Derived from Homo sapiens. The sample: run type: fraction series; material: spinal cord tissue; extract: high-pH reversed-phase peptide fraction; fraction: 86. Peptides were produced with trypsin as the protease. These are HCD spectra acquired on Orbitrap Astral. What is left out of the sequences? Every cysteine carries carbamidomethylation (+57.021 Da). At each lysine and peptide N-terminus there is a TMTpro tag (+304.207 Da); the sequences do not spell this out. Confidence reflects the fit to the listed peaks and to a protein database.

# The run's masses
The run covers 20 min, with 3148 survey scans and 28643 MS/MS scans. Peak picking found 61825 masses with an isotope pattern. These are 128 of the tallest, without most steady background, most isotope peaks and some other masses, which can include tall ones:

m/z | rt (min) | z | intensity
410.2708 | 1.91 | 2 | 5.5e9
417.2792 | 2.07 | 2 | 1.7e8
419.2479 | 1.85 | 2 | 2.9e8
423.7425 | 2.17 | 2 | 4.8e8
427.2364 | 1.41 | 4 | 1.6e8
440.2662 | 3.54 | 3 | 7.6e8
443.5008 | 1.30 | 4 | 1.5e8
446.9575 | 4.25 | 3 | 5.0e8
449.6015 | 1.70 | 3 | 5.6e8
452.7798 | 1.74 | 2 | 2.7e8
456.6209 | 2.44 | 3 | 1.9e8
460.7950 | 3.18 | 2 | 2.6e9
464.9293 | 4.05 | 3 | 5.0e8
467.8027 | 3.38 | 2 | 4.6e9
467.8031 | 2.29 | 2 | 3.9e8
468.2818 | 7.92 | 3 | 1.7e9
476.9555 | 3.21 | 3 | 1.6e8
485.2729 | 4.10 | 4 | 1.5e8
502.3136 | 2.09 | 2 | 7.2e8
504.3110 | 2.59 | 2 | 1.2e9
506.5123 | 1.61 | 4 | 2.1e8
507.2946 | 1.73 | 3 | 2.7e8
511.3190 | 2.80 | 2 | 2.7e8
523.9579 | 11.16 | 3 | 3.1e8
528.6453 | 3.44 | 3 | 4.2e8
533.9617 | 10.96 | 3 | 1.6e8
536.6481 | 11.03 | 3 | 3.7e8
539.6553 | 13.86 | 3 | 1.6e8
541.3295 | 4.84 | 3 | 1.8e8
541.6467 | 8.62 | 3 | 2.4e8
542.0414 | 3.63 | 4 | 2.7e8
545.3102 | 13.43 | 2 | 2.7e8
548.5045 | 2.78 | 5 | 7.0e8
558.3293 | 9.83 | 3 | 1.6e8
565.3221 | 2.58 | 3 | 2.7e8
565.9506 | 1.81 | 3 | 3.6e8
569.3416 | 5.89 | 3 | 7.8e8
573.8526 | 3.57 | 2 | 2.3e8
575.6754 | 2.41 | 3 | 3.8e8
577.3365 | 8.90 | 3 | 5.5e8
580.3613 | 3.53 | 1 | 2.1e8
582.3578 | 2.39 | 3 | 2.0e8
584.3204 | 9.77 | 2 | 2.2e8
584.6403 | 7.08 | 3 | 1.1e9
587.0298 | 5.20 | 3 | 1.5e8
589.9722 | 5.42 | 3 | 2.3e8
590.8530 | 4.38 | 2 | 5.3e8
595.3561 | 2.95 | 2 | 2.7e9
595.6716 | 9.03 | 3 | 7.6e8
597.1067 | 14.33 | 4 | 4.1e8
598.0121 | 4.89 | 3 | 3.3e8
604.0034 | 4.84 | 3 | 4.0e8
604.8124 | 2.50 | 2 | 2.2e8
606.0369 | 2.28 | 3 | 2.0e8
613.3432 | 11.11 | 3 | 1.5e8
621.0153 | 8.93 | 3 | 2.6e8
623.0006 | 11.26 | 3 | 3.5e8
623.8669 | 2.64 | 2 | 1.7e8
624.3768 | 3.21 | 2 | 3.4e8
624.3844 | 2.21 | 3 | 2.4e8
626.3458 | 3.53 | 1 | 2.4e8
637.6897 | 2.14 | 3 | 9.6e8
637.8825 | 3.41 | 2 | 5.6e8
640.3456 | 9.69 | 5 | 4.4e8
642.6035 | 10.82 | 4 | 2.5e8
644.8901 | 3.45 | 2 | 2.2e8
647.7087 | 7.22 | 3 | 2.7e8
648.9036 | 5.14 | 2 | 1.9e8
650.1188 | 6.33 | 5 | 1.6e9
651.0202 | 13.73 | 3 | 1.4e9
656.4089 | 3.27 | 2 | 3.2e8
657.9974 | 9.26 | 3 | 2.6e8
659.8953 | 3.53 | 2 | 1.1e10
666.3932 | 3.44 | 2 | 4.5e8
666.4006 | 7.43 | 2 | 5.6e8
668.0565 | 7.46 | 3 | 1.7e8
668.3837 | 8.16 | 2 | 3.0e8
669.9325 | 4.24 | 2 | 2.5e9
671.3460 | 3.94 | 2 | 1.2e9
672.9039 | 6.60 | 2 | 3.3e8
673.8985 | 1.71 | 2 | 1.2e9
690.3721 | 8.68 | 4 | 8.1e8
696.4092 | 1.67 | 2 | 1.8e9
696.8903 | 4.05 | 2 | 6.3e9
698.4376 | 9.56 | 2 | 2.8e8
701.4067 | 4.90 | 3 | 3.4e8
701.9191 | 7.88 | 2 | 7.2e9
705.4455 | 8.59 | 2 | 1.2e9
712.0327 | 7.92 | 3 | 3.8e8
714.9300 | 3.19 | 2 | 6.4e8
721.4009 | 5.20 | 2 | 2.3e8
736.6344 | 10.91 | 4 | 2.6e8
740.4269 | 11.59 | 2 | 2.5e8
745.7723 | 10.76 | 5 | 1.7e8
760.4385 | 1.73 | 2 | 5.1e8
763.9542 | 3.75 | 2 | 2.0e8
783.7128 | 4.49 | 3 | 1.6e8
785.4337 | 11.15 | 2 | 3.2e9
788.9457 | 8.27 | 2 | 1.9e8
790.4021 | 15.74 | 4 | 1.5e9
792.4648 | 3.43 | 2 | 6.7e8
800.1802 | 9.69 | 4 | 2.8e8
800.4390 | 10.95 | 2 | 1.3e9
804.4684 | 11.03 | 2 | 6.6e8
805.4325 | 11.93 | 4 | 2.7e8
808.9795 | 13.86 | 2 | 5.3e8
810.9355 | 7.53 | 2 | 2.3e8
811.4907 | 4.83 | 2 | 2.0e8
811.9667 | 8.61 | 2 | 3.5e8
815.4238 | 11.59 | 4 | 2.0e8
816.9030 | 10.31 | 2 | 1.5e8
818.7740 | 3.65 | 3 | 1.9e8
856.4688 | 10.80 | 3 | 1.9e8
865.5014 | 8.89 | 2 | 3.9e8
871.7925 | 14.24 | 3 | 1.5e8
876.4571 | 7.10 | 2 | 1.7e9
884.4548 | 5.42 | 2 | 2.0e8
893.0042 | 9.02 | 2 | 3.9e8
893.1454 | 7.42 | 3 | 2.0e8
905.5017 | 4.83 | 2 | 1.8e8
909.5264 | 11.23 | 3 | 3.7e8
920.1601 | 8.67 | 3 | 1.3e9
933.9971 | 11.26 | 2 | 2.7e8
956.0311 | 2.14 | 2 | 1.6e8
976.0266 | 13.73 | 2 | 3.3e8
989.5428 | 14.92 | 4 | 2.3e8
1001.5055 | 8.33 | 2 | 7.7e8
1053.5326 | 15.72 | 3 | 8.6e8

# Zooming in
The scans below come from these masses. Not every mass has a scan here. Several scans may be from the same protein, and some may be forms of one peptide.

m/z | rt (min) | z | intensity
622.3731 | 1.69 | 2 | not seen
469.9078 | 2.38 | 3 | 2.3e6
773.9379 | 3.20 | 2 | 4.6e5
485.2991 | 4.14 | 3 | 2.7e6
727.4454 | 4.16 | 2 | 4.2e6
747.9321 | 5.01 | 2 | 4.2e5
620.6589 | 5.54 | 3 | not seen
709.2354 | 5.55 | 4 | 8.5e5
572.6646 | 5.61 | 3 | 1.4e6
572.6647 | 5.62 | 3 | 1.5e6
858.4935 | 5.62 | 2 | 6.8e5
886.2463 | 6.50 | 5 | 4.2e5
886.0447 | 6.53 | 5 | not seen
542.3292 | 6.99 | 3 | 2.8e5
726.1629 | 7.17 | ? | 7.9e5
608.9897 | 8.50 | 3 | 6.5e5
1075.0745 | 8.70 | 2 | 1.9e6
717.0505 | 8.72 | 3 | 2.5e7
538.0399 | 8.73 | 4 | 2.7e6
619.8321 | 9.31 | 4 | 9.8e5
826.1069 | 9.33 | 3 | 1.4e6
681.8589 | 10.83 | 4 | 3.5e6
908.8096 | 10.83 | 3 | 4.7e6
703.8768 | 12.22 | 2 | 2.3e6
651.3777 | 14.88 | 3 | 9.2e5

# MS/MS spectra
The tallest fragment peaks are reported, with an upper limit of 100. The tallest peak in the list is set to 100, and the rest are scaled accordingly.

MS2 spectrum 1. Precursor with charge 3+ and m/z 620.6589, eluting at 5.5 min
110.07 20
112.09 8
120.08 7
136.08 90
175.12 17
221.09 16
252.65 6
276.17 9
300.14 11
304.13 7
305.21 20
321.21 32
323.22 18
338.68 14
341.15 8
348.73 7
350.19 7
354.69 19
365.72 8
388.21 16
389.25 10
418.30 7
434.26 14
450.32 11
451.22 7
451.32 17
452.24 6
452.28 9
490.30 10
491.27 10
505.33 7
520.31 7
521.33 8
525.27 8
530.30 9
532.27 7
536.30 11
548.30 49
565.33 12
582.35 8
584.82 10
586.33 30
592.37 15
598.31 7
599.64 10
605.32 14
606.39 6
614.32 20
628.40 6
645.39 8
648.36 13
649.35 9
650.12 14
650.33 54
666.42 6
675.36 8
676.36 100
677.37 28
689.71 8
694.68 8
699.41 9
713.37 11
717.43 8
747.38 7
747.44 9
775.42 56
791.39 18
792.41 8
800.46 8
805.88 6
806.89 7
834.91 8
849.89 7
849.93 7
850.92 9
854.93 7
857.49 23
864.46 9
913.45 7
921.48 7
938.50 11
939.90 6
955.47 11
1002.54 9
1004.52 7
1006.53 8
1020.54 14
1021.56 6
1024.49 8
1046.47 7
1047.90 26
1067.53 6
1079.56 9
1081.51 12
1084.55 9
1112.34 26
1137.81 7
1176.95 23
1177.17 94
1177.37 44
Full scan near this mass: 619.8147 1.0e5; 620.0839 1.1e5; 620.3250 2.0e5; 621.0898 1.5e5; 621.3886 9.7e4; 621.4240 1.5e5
Possible sequences: {"EGGQVYGTLGGM[Oxidation]LTR as its M+1 isotope": "99%"}
What each peak is: 112.09 = R-NH3 immonium; 136.08 = Y immonium; 175.12 = y1; 276.17 = y2; 305.21 = tag ion; 389.25 = y3; 434.26 = b1; 452.24 = y9-H2O²⁺; 491.27 = b2; 520.31 = a3; 530.30 = b3-H2O; 548.30 = b3; 586.33 = y6-CH4SO; 614.32 = precursor-H2O³⁺; 648.36 = a4; 650.33 = y6; 676.36 = b4; 699.41 = y7-CH4SO; 713.37 = y14²⁺; 747.44 = a5; 775.42 = b5; 800.46 = y8-CH4SO; 857.49 = y9-CH4SO; 864.46 = y8; 921.48 = y9; 938.50 = b6; 1020.54 = y10-CH4SO; 1067.53 = y10-NH3; 1084.55 = y10

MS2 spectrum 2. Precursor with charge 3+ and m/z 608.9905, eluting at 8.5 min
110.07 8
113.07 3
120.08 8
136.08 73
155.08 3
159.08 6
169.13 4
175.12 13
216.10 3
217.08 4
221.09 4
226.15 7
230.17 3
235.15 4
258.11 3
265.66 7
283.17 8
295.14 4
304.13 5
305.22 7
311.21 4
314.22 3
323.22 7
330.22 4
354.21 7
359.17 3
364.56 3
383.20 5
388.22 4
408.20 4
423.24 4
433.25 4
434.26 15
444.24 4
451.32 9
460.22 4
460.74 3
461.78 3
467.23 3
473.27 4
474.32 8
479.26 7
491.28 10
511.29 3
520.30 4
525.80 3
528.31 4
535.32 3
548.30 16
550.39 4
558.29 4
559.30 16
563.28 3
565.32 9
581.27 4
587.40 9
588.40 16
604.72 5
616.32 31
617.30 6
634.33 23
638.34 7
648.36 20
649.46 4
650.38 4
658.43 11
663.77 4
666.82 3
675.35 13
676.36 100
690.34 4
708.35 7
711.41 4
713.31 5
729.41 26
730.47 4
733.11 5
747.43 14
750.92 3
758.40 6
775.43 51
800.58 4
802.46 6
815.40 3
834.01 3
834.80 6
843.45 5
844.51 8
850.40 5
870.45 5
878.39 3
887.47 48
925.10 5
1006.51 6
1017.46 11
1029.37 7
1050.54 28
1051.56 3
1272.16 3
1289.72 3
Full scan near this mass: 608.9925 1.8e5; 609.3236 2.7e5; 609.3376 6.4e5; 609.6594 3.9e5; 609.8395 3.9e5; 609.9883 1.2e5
Possible sequences: not identified

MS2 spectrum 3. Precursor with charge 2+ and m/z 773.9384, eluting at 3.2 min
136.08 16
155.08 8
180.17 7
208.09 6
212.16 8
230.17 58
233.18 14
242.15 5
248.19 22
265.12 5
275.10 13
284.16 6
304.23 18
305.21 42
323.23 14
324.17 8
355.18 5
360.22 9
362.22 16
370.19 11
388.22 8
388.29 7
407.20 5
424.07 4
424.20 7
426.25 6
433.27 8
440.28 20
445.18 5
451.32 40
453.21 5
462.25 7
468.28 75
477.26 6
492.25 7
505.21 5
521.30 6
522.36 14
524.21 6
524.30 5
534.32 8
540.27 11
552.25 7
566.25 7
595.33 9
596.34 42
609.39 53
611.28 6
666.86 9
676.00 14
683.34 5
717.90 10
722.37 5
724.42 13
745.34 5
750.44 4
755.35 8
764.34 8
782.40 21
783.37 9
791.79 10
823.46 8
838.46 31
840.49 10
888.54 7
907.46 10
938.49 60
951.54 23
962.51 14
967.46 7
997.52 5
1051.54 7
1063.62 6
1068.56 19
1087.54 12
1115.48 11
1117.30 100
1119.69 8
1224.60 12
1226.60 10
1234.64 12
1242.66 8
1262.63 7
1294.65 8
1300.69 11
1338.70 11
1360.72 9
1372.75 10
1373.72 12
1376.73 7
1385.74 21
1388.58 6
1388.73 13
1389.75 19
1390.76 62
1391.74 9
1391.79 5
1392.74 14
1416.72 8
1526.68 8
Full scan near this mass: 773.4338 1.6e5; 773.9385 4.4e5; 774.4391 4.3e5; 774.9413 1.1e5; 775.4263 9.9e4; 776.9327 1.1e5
Possible sequences: {"YQLNDSAK": "99%"}
What each peak is: 136.08 = Y immonium; 305.21 = tag ion; 440.28 = a1; 451.32 = y1; 468.28 = b1; 522.36 = y2; 596.34 = b2; 609.39 = y3; 724.42 = y4; 823.46 = b4; 838.46 = y5; 938.49 = b5; 951.54 = y6

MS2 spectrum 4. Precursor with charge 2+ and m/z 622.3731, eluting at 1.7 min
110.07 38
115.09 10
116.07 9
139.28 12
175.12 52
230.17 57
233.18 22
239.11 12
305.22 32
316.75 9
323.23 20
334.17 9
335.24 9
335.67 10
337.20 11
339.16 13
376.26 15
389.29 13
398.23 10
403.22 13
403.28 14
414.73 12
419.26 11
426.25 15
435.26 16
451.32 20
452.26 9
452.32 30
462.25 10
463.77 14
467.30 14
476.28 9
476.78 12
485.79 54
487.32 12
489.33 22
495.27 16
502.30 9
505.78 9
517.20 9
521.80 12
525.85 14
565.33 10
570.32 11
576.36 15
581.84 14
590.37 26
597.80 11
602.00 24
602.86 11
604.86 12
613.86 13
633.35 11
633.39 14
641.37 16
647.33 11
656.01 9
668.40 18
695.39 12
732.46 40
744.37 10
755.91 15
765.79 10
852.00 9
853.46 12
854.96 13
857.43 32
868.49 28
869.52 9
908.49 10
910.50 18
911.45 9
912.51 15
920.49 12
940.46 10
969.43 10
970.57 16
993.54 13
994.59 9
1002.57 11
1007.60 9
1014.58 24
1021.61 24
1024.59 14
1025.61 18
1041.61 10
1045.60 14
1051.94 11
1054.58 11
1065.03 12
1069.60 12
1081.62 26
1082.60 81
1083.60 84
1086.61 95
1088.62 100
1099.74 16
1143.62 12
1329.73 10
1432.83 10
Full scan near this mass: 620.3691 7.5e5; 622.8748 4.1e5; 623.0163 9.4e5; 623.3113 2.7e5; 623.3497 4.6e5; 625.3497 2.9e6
Possible sequences: {"AISGVHTVR": "99%"}
What each peak is: 110.07 = H immonium; 175.12 = y1; 305.22 = tag ion; 376.26 = b1; 426.25 = b6-H2O²⁺; 435.26 = b6²⁺; 476.78 = b7-H2O²⁺; 485.79 = b7²⁺; 489.33 = b2; 495.27 = y4-NH3; 576.36 = b3; 613.86 = precursor-NH3²⁺; 633.39 = b4; 668.40 = y6; 732.46 = b5; 868.49 = y8; 869.52 = b6; 970.57 = b7

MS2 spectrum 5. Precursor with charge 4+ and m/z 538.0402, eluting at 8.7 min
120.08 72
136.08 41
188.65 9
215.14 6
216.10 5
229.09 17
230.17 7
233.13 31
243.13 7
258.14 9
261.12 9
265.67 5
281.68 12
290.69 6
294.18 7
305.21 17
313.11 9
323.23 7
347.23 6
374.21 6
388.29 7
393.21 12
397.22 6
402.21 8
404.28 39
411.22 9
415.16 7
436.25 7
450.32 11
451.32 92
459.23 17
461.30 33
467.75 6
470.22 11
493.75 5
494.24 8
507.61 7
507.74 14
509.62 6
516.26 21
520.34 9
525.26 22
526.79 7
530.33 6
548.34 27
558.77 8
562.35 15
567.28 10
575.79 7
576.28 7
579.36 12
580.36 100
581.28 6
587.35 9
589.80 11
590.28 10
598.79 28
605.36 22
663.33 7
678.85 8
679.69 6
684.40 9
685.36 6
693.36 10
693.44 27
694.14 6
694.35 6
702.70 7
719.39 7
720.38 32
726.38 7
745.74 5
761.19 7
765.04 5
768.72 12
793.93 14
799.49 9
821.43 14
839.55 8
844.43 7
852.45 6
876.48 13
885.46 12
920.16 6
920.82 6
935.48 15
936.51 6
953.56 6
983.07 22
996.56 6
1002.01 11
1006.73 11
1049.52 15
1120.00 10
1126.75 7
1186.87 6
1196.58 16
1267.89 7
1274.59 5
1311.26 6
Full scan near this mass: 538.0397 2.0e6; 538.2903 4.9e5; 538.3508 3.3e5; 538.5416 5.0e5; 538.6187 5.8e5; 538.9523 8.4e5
Possible sequences: {"VGSGDTNNFPYLEK": "99%"}
What each peak is: 120.08 = F immonium; 136.08 = Y immonium; 215.14 = LE-CO internal; 216.10 = TN internal; 229.09 = NN internal; 233.13 = PY-CO internal; 243.13 = LE internal; 261.12 = PY internal; 281.68 = y2-H2O²⁺; 290.69 = y2²⁺; 305.21 = tag ion; 347.23 = y3²⁺; 374.21 = PYL internal; 404.28 = b1; 451.32 = y1; 461.30 = b2; 520.34 = a3; 530.33 = b3-H2O; 548.34 = b3; 562.35 = y2-H2O; 580.36 = y2; 587.35 = b4-H2O; 605.36 = b4; 693.44 = y3; 720.38 = b5; 821.43 = b6; 935.48 = b7; 953.56 = y5; 1049.52 = b8; 1196.58 = b9

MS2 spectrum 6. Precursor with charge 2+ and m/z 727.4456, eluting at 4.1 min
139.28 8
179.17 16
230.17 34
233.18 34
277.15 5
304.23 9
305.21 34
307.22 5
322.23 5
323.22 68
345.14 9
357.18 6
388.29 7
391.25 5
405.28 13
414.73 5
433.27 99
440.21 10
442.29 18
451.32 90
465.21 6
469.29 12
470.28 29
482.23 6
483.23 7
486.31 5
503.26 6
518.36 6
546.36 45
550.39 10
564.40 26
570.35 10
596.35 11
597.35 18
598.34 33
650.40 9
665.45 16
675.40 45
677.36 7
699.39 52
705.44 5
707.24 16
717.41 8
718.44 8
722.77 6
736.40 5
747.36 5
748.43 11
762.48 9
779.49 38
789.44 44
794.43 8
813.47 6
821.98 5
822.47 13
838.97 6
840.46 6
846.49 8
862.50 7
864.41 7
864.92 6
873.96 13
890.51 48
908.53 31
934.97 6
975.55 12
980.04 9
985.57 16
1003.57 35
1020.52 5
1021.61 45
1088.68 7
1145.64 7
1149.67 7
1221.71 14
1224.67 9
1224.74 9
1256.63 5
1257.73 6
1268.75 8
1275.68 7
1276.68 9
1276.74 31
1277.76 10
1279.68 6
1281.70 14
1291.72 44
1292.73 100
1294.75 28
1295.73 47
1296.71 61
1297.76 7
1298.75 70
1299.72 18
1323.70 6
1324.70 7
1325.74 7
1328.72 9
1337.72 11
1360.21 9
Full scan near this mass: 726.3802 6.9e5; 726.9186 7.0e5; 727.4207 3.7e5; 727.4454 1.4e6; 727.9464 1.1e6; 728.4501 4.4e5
Possible sequences: {"QIENTLK": "99%"}
What each peak is: 305.21 = tag ion; 345.14 = ENT internal; 357.18 = IEN internal; 405.28 = a1; 433.27 = b1; 451.32 = y1; 518.36 = a2; 546.36 = b2; 564.40 = y2; 665.45 = y3; 675.40 = b3; 718.44 = precursor-H2O²⁺; 762.48 = y4-NH3; 779.49 = y4; 789.44 = b4; 908.53 = y5; 985.57 = b6-H2O; 1003.57 = b6; 1021.61 = y6

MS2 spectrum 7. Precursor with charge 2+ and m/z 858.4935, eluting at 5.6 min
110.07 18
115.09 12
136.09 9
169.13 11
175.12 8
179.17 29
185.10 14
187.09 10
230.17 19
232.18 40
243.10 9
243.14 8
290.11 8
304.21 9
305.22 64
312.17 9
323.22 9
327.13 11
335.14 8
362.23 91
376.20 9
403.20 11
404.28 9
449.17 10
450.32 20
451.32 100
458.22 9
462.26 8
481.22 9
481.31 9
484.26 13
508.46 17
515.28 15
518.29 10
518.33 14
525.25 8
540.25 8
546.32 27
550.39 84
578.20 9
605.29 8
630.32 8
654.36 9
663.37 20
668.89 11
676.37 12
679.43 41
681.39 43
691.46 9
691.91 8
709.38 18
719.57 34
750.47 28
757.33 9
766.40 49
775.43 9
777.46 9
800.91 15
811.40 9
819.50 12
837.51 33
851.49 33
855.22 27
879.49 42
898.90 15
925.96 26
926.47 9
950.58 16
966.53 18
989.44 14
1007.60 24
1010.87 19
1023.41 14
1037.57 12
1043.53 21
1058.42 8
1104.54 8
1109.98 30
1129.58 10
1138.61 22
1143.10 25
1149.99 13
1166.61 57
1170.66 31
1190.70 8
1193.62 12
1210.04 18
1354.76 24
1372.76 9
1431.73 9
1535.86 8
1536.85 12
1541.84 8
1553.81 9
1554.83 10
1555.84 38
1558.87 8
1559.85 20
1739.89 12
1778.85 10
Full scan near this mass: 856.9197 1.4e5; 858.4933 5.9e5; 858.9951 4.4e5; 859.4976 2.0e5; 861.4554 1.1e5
Possible sequences: {"GPSYGLSAEVK": "99%"}
What each peak is: 362.23 = b1; 451.32 = y1; 518.33 = a3; 546.32 = b3; 550.39 = y2; 679.43 = y3; 681.39 = a4; 709.38 = b4; 750.47 = y4; 766.40 = b5; 819.50 = y5-H2O; 837.51 = y5; 879.49 = b6; 950.58 = y6; 966.53 = b7; 1007.60 = y7; 1037.57 = b8; 1138.61 = a9; 1166.61 = b9; 1170.66 = y8; 1354.76 = y10

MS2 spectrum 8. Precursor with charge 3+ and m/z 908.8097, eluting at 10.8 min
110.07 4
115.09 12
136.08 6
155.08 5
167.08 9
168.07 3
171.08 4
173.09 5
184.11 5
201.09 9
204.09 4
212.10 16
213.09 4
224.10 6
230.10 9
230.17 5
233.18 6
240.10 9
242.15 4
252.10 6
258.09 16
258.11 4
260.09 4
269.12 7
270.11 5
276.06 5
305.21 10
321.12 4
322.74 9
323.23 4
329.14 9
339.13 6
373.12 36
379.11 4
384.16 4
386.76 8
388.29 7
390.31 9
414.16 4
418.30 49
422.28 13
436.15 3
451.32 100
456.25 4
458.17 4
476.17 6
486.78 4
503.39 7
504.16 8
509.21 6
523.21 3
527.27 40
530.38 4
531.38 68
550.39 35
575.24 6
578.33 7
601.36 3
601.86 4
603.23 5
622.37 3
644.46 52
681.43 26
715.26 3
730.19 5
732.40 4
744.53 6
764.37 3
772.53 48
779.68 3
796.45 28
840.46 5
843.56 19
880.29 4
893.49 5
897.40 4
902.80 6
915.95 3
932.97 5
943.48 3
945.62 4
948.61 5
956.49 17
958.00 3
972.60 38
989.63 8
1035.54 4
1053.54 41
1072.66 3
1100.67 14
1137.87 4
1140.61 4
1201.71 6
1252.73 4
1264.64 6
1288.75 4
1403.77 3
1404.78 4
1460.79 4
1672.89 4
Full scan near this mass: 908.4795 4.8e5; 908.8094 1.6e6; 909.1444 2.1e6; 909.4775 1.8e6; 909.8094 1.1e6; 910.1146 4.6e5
Possible sequences: {"LLIQAEQTSDGPNPCDMVK": "99%"}
What each peak is: 155.08 = GP internal; 173.09 = AE-CO internal; 184.11 = PN-CO internal; 201.09 = AE internal; 212.10 = PN internal; 230.10 = PC-CO internal; 240.10 = EQ-H2O internal; 242.15 = IQ internal; 258.09 = PC internal; 258.11 = EQ internal; 260.09 = SDG internal; 269.12 = GPN internal; 270.11 = DGP internal; 276.06 = CD internal; 305.21 = tag ion; 329.14 = QAE internal; 373.12 = PCD internal; 390.31 = a1; 418.30 = b1; 451.32 = y1; 503.39 = a2; 504.16 = PCDM internal; 527.27 = y6²⁺; 531.38 = b2; 550.39 = y2; 603.23 = PCDMV internal; 644.46 = b3; 681.43 = y3; 715.26 = PNPCDM internal; 744.53 = a4; 772.53 = b4; 796.45 = y4; 843.56 = b5; 902.80 = precursor-H2O³⁺; 956.49 = y5; 972.60 = b6; 1035.54 = y6-H2O; 1053.54 = y6; 1072.66 = a7; 1100.67 = b7; 1201.71 = b8; 1264.64 = y8; 1288.75 = b9; 1403.77 = b10; 1404.78 = b10+i; 1460.79 = b11

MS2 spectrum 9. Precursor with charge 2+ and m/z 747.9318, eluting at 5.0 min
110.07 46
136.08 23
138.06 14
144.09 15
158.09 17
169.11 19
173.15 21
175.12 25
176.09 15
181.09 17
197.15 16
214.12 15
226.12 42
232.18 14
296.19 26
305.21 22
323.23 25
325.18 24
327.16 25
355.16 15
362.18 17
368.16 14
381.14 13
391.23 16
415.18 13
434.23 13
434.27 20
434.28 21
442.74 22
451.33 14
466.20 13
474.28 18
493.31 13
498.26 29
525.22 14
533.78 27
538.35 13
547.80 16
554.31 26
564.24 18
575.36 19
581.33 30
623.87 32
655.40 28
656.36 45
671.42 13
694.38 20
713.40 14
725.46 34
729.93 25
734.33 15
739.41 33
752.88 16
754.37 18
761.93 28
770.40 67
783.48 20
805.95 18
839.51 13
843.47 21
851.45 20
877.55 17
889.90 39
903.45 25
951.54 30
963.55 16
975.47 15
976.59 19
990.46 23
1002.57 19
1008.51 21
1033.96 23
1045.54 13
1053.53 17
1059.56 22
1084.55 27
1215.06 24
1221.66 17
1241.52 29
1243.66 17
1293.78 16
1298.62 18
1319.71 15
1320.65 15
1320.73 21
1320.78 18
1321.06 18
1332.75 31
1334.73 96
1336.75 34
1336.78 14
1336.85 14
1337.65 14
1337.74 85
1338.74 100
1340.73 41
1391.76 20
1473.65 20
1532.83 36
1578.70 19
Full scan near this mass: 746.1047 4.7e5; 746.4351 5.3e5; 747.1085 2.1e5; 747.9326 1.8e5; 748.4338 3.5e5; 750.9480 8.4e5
Possible sequences: {"STYNPQVIIR": "45%"}
What each peak is: 136.08 = Y immonium; 158.09 = y1-NH3; 175.12 = y1; 305.21 = tag ion; 656.36 = b3; 725.46 = y6; 739.41 = precursor-NH3²⁺; 770.40 = b4; 839.51 = y7; 1002.57 = y8; 1320.73 = b9

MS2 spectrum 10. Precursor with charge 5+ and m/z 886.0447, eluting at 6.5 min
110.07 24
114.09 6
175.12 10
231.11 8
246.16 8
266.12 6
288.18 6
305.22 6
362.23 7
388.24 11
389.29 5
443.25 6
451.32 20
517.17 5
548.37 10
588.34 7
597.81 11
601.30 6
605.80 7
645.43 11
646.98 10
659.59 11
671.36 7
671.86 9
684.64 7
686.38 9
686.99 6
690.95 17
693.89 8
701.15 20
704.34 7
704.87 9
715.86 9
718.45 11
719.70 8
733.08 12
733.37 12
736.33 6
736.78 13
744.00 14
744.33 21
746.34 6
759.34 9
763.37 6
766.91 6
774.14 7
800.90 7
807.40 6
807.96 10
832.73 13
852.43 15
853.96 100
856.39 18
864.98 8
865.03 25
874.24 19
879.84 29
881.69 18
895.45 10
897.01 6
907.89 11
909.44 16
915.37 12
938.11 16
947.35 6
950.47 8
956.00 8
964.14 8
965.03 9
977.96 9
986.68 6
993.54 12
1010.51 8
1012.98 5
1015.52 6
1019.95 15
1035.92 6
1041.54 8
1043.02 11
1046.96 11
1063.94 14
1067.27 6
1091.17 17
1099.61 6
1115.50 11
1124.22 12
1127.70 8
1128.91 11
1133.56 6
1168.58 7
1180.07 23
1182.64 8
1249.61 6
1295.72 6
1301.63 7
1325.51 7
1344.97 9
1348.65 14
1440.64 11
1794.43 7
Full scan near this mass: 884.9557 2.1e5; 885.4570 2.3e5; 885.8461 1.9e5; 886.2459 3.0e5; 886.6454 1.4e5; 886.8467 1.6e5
Possible sequences: {"GVSPNYPRPCQPCHCDPIGSLNEVCVKDEK as its M+1 isotope": "90%"}
What each peak is: 110.07 = H immonium; 305.22 = tag ion; 362.23 = b1; 451.32 = y1; 588.34 = b8²⁺; 693.89 = y6²⁺; 744.00 = b16³⁺; 744.33 = b16³⁺+i; 807.96 = y8²⁺; 864.98 = y9²⁺; 909.44 = b13²⁺; 965.03 = y11²⁺; 977.96 = b14²⁺; 993.54 = y12²⁺; 1115.50 = b16²⁺; 1127.70 = y4; 1168.58 = y24³⁺

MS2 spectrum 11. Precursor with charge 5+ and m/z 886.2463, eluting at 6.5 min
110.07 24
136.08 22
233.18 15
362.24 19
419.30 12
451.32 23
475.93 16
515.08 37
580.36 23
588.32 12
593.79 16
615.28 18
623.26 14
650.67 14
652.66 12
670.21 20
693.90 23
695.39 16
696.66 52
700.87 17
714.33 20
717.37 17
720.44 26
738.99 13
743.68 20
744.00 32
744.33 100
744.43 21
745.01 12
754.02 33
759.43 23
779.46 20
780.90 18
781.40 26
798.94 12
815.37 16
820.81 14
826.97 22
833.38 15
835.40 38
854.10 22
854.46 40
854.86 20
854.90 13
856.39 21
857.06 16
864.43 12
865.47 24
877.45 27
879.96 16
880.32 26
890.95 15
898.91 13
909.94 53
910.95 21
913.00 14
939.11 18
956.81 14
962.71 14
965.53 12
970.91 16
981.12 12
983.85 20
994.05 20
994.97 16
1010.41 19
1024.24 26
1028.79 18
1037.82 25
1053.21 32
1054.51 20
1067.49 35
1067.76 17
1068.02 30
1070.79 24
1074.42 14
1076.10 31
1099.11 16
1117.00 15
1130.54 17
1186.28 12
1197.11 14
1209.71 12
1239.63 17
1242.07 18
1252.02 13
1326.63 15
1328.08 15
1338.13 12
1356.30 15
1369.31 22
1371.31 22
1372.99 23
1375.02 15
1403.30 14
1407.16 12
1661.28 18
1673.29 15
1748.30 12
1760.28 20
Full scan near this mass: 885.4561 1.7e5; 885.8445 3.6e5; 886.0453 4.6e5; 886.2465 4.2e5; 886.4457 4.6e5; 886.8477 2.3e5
Possible sequences: {"GVSPNYPRPCQPCHCDPIGSLNEVCVKDEK as its M+2 isotope": "85%"}
What each peak is: 110.07 = H immonium; 136.08 = Y immonium; 362.24 = b1; 451.32 = y1; 580.36 = y2; 588.32 = b8²⁺; 693.90 = y6²⁺; 695.39 = y3; 744.00 = b16³⁺; 744.33 = b16³⁺+i; 759.43 = b5; 780.90 = b11²⁺; 781.40 = b11²⁺+i; 798.94 = y8-H2O²⁺; 913.00 = y10-NH3²⁺; 1209.71 = y5-NH3

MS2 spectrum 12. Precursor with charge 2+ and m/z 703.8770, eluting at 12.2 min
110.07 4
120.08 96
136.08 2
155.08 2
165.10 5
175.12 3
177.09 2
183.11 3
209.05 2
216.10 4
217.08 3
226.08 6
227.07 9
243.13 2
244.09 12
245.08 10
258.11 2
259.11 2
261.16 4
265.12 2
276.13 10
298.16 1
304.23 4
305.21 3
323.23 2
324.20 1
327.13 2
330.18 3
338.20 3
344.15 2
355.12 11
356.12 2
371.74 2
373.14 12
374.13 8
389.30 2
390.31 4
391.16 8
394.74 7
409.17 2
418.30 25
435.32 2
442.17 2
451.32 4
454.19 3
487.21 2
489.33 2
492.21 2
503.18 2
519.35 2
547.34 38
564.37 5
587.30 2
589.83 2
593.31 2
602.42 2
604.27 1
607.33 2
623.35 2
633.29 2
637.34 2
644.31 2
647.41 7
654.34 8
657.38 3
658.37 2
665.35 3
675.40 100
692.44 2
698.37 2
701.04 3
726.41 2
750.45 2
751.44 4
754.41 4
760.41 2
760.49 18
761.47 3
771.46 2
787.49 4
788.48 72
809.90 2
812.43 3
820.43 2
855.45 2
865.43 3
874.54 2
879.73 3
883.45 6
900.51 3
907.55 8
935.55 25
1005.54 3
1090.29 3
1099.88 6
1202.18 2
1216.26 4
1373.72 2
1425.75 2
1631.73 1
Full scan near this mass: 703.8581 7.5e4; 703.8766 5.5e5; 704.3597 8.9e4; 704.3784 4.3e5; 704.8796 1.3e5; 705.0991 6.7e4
Possible sequences: no confident match

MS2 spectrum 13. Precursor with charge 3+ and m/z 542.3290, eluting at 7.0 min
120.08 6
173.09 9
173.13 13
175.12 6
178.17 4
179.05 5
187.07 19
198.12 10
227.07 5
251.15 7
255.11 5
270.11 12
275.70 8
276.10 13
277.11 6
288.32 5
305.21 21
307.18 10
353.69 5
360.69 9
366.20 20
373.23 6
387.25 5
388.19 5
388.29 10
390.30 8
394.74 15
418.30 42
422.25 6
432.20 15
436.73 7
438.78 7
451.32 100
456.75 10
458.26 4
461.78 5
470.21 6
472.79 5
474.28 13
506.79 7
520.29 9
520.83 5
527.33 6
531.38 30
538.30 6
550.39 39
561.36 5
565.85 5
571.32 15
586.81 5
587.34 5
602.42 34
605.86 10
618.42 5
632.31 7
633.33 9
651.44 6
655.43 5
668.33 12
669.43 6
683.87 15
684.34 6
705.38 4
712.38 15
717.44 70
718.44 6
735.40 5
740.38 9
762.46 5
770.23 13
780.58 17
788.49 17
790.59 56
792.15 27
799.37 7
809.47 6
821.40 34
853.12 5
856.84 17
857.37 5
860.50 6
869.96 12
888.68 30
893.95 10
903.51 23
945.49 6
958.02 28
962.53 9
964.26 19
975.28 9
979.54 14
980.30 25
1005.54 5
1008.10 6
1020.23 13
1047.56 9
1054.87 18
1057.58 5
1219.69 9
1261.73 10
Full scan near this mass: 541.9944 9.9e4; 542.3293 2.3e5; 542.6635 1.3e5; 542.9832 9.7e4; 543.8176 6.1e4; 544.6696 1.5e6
Possible sequences: {"IIADADATVK": "99%"}
What each peak is: 275.70 = y2²⁺; 305.21 = tag ion; 390.30 = a1; 418.30 = b1; 451.32 = y1; 531.38 = b2; 550.39 = y2; 602.42 = b3; 651.44 = y3; 717.44 = b4; 788.49 = b5; 903.51 = b6; 1005.54 = y7-H2O; 1057.58 = b8-H2O

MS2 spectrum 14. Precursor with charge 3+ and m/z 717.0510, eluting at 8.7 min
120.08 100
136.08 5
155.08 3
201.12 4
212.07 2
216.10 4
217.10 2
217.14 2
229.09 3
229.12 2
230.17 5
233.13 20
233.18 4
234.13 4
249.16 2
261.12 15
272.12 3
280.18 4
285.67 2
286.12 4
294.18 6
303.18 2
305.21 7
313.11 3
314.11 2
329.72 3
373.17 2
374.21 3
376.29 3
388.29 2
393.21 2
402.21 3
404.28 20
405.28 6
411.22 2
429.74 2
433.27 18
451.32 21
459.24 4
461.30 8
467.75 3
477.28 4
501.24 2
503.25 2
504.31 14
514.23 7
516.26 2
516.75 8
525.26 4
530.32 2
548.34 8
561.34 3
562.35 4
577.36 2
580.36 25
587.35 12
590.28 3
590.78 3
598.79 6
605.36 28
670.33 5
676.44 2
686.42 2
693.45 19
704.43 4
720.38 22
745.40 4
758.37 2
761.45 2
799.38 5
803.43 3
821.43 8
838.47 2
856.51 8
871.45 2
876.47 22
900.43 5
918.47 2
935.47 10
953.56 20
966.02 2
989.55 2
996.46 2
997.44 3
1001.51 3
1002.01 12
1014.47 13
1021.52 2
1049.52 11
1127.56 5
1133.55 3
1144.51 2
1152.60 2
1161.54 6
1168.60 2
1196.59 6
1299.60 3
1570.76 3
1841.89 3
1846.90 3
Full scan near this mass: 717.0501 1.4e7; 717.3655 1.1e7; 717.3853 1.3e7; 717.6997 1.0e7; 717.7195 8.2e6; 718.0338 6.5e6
Same neutral mass as scan 5, in a different charge state and at about the same time. Shared peaks include scan 5's b6, b7, b8, b9, y1, y2, y3 and y5.
Possible sequences: {"VGSGDTNNFPYLEK": "99%"}
What each peak is: 120.08 = F immonium; 136.08 = Y immonium; 216.10 = TN internal; 229.09 = NN internal; 233.13 = PY-CO internal; 261.12 = PY internal; 305.21 = tag ion; 374.21 = PYL internal; 376.29 = a1; 404.28 = b1; 451.32 = y1; 461.30 = b2; 477.28 = y5²⁺; 503.25 = PYLE internal; 530.32 = b3-H2O; 548.34 = b3; 562.35 = y2-H2O; 577.36 = a4; 580.36 = y2; 587.35 = b4-H2O; 605.36 = b4; 693.45 = y3; 720.38 = b5; 803.43 = b6-H2O; 821.43 = b6; 856.51 = y4; 935.47 = b7; 953.56 = y5; 1021.52 = a8; 1049.52 = b8; 1168.60 = a9; 1196.59 = b9

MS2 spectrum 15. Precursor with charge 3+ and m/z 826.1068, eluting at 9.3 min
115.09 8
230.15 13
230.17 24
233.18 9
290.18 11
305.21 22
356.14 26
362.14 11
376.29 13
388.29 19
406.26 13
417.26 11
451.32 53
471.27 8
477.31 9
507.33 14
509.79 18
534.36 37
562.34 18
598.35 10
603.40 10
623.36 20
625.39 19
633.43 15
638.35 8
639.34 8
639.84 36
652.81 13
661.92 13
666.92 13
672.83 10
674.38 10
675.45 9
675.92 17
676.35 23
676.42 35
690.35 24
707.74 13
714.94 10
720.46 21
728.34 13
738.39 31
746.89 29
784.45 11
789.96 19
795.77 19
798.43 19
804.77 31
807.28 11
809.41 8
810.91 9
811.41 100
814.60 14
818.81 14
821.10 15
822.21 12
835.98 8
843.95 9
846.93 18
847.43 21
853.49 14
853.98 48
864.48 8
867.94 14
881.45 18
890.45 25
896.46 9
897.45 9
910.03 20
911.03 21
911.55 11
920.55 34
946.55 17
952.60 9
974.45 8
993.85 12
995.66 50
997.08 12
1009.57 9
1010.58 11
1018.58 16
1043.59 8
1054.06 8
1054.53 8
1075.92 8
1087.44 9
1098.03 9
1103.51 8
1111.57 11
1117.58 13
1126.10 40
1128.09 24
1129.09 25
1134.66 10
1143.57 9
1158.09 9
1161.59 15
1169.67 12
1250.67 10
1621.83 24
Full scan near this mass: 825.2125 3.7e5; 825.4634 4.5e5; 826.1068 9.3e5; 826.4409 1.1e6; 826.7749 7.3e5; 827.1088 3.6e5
Possible sequences: {"TIRPMDMETIEASVM[Oxidation]K": "99%"}
What each peak is: 305.21 = tag ion; 362.14 = MET internal; 406.26 = b1; 451.32 = y1; 509.79 = b6²⁺; 534.36 = y2-CH4SO; 598.35 = y2; 633.43 = y3-CH4SO; 639.84 = b8²⁺; 675.45 = b3; 690.35 = b9²⁺; 720.46 = y4-CH4SO; 738.39 = b10-NH3²⁺; 746.89 = b10²⁺; 784.45 = y4; 804.77 = precursor-CH4SO³⁺; 811.41 = b11²⁺; 846.93 = b12²⁺; 847.43 = b12²⁺+i; 881.45 = b13-H2O²⁺; 890.45 = b13²⁺; 1018.58 = b6; 1621.83 = b11

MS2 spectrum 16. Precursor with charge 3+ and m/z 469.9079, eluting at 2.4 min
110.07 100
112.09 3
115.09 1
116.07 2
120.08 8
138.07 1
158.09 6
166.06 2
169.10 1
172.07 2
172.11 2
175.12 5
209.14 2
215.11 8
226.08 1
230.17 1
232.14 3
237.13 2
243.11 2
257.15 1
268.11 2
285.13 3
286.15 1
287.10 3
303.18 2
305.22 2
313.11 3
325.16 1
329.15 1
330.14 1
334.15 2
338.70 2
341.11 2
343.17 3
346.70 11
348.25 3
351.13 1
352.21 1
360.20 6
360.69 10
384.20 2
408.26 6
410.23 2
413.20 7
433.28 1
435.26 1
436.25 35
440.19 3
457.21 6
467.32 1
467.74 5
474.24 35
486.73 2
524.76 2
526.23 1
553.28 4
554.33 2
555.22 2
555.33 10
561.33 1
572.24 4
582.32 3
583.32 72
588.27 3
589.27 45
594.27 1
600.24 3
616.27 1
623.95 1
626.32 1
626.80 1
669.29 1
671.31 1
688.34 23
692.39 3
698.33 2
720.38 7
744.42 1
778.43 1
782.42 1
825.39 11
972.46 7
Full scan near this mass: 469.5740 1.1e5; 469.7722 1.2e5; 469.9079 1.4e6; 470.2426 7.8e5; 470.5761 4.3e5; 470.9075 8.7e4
Possible sequences: {"MFHVDNGAGR": "99%"}
What each peak is: 110.07 = H immonium; 112.09 = R-NH3 immonium; 120.08 = F immonium; 158.09 = y1-NH3; 175.12 = y1; 209.14 = HV-CO internal; 215.11 = y2-NH3; 232.14 = y2; 237.13 = HV internal; 243.11 = NGA internal; 285.13 = FH internal; 286.15 = y3-NH3; 287.10 = DNG internal; 303.18 = y3; 305.22 = tag ion; 343.17 = y4-NH3; 360.20 = y4; 360.69 = b3²⁺; 384.20 = FHV internal; 408.26 = a1; 410.23 = b4²⁺; 413.20 = y8²⁺; 436.25 = b1; 457.21 = y5-NH3; 467.74 = b5²⁺; 474.24 = y5; 486.73 = y9²⁺; 524.76 = b6²⁺; 553.28 = b7²⁺; 555.33 = a2; 572.24 = y6-NH3; 583.32 = b2; 589.27 = y6; 671.31 = y7-NH3; 688.34 = y7; 692.39 = a3; 720.38 = b3; 825.39 = y8; 972.46 = y9

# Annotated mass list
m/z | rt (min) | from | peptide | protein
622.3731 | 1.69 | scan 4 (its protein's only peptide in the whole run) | AISGVHTVR | EIF2S3 (or a close relative) (rests on one peptide)
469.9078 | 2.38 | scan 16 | MFHVDNGAGR | LAMA2
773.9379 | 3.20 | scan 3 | YQLNDSAK | GNAO1
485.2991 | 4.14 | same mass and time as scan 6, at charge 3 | QIENTLK | LAMA2
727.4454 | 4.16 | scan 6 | QIENTLK | LAMA2
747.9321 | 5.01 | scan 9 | STYNPQVIIR (only a guess) | LAMA2, if the peptide is right
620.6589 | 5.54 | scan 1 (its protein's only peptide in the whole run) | EGGQVYGTLGGM[Oxidation]LTR as its M+1 isotope | PSMB9 (rests on one peptide)
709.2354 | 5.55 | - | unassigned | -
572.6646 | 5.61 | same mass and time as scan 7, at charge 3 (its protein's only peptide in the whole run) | GPSYGLSAEVK | CNN2 (or a close relative) (rests on one peptide)
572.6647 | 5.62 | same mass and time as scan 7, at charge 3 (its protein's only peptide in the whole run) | GPSYGLSAEVK | CNN2 (or a close relative) (rests on one peptide)
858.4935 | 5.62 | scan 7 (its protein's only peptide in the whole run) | GPSYGLSAEVK | CNN2 (or a close relative) (rests on one peptide)
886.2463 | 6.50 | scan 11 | GVSPNYPRPCQPCHCDPIGSLNEVCVKDEK as its M+2 isotope | LAMA2
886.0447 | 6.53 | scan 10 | GVSPNYPRPCQPCHCDPIGSLNEVCVKDEK as its M+1 isotope | LAMA2
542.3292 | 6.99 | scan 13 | IIADADATVK | LAMA2
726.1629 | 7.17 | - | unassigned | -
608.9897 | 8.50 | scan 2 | unassigned | -
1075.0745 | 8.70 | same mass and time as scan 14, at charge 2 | VGSGDTNNFPYLEK | NANS
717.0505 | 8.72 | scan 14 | VGSGDTNNFPYLEK | NANS
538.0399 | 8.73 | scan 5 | VGSGDTNNFPYLEK | NANS
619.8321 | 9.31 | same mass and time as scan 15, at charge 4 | TIRPMDMETIEASVM[Oxidation]K | PDHB
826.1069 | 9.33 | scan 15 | TIRPMDMETIEASVM[Oxidation]K | PDHB
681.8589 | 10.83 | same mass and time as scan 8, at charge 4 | LLIQAEQTSDGPNPCDMVK | CACNA2D1
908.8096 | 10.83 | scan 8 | LLIQAEQTSDGPNPCDMVK | CACNA2D1
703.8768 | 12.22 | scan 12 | unassigned | -
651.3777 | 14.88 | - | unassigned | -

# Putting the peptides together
- Scans 6, 10, 11, 13 and 16: 4 peptides of Laminin subunit alpha-2 (LAMA2, P24043). These scans cover residues 402-431, 1827-1833, 2091-2100 and 2998-3007 of its 3122 residues. Scan 9 may belong here too.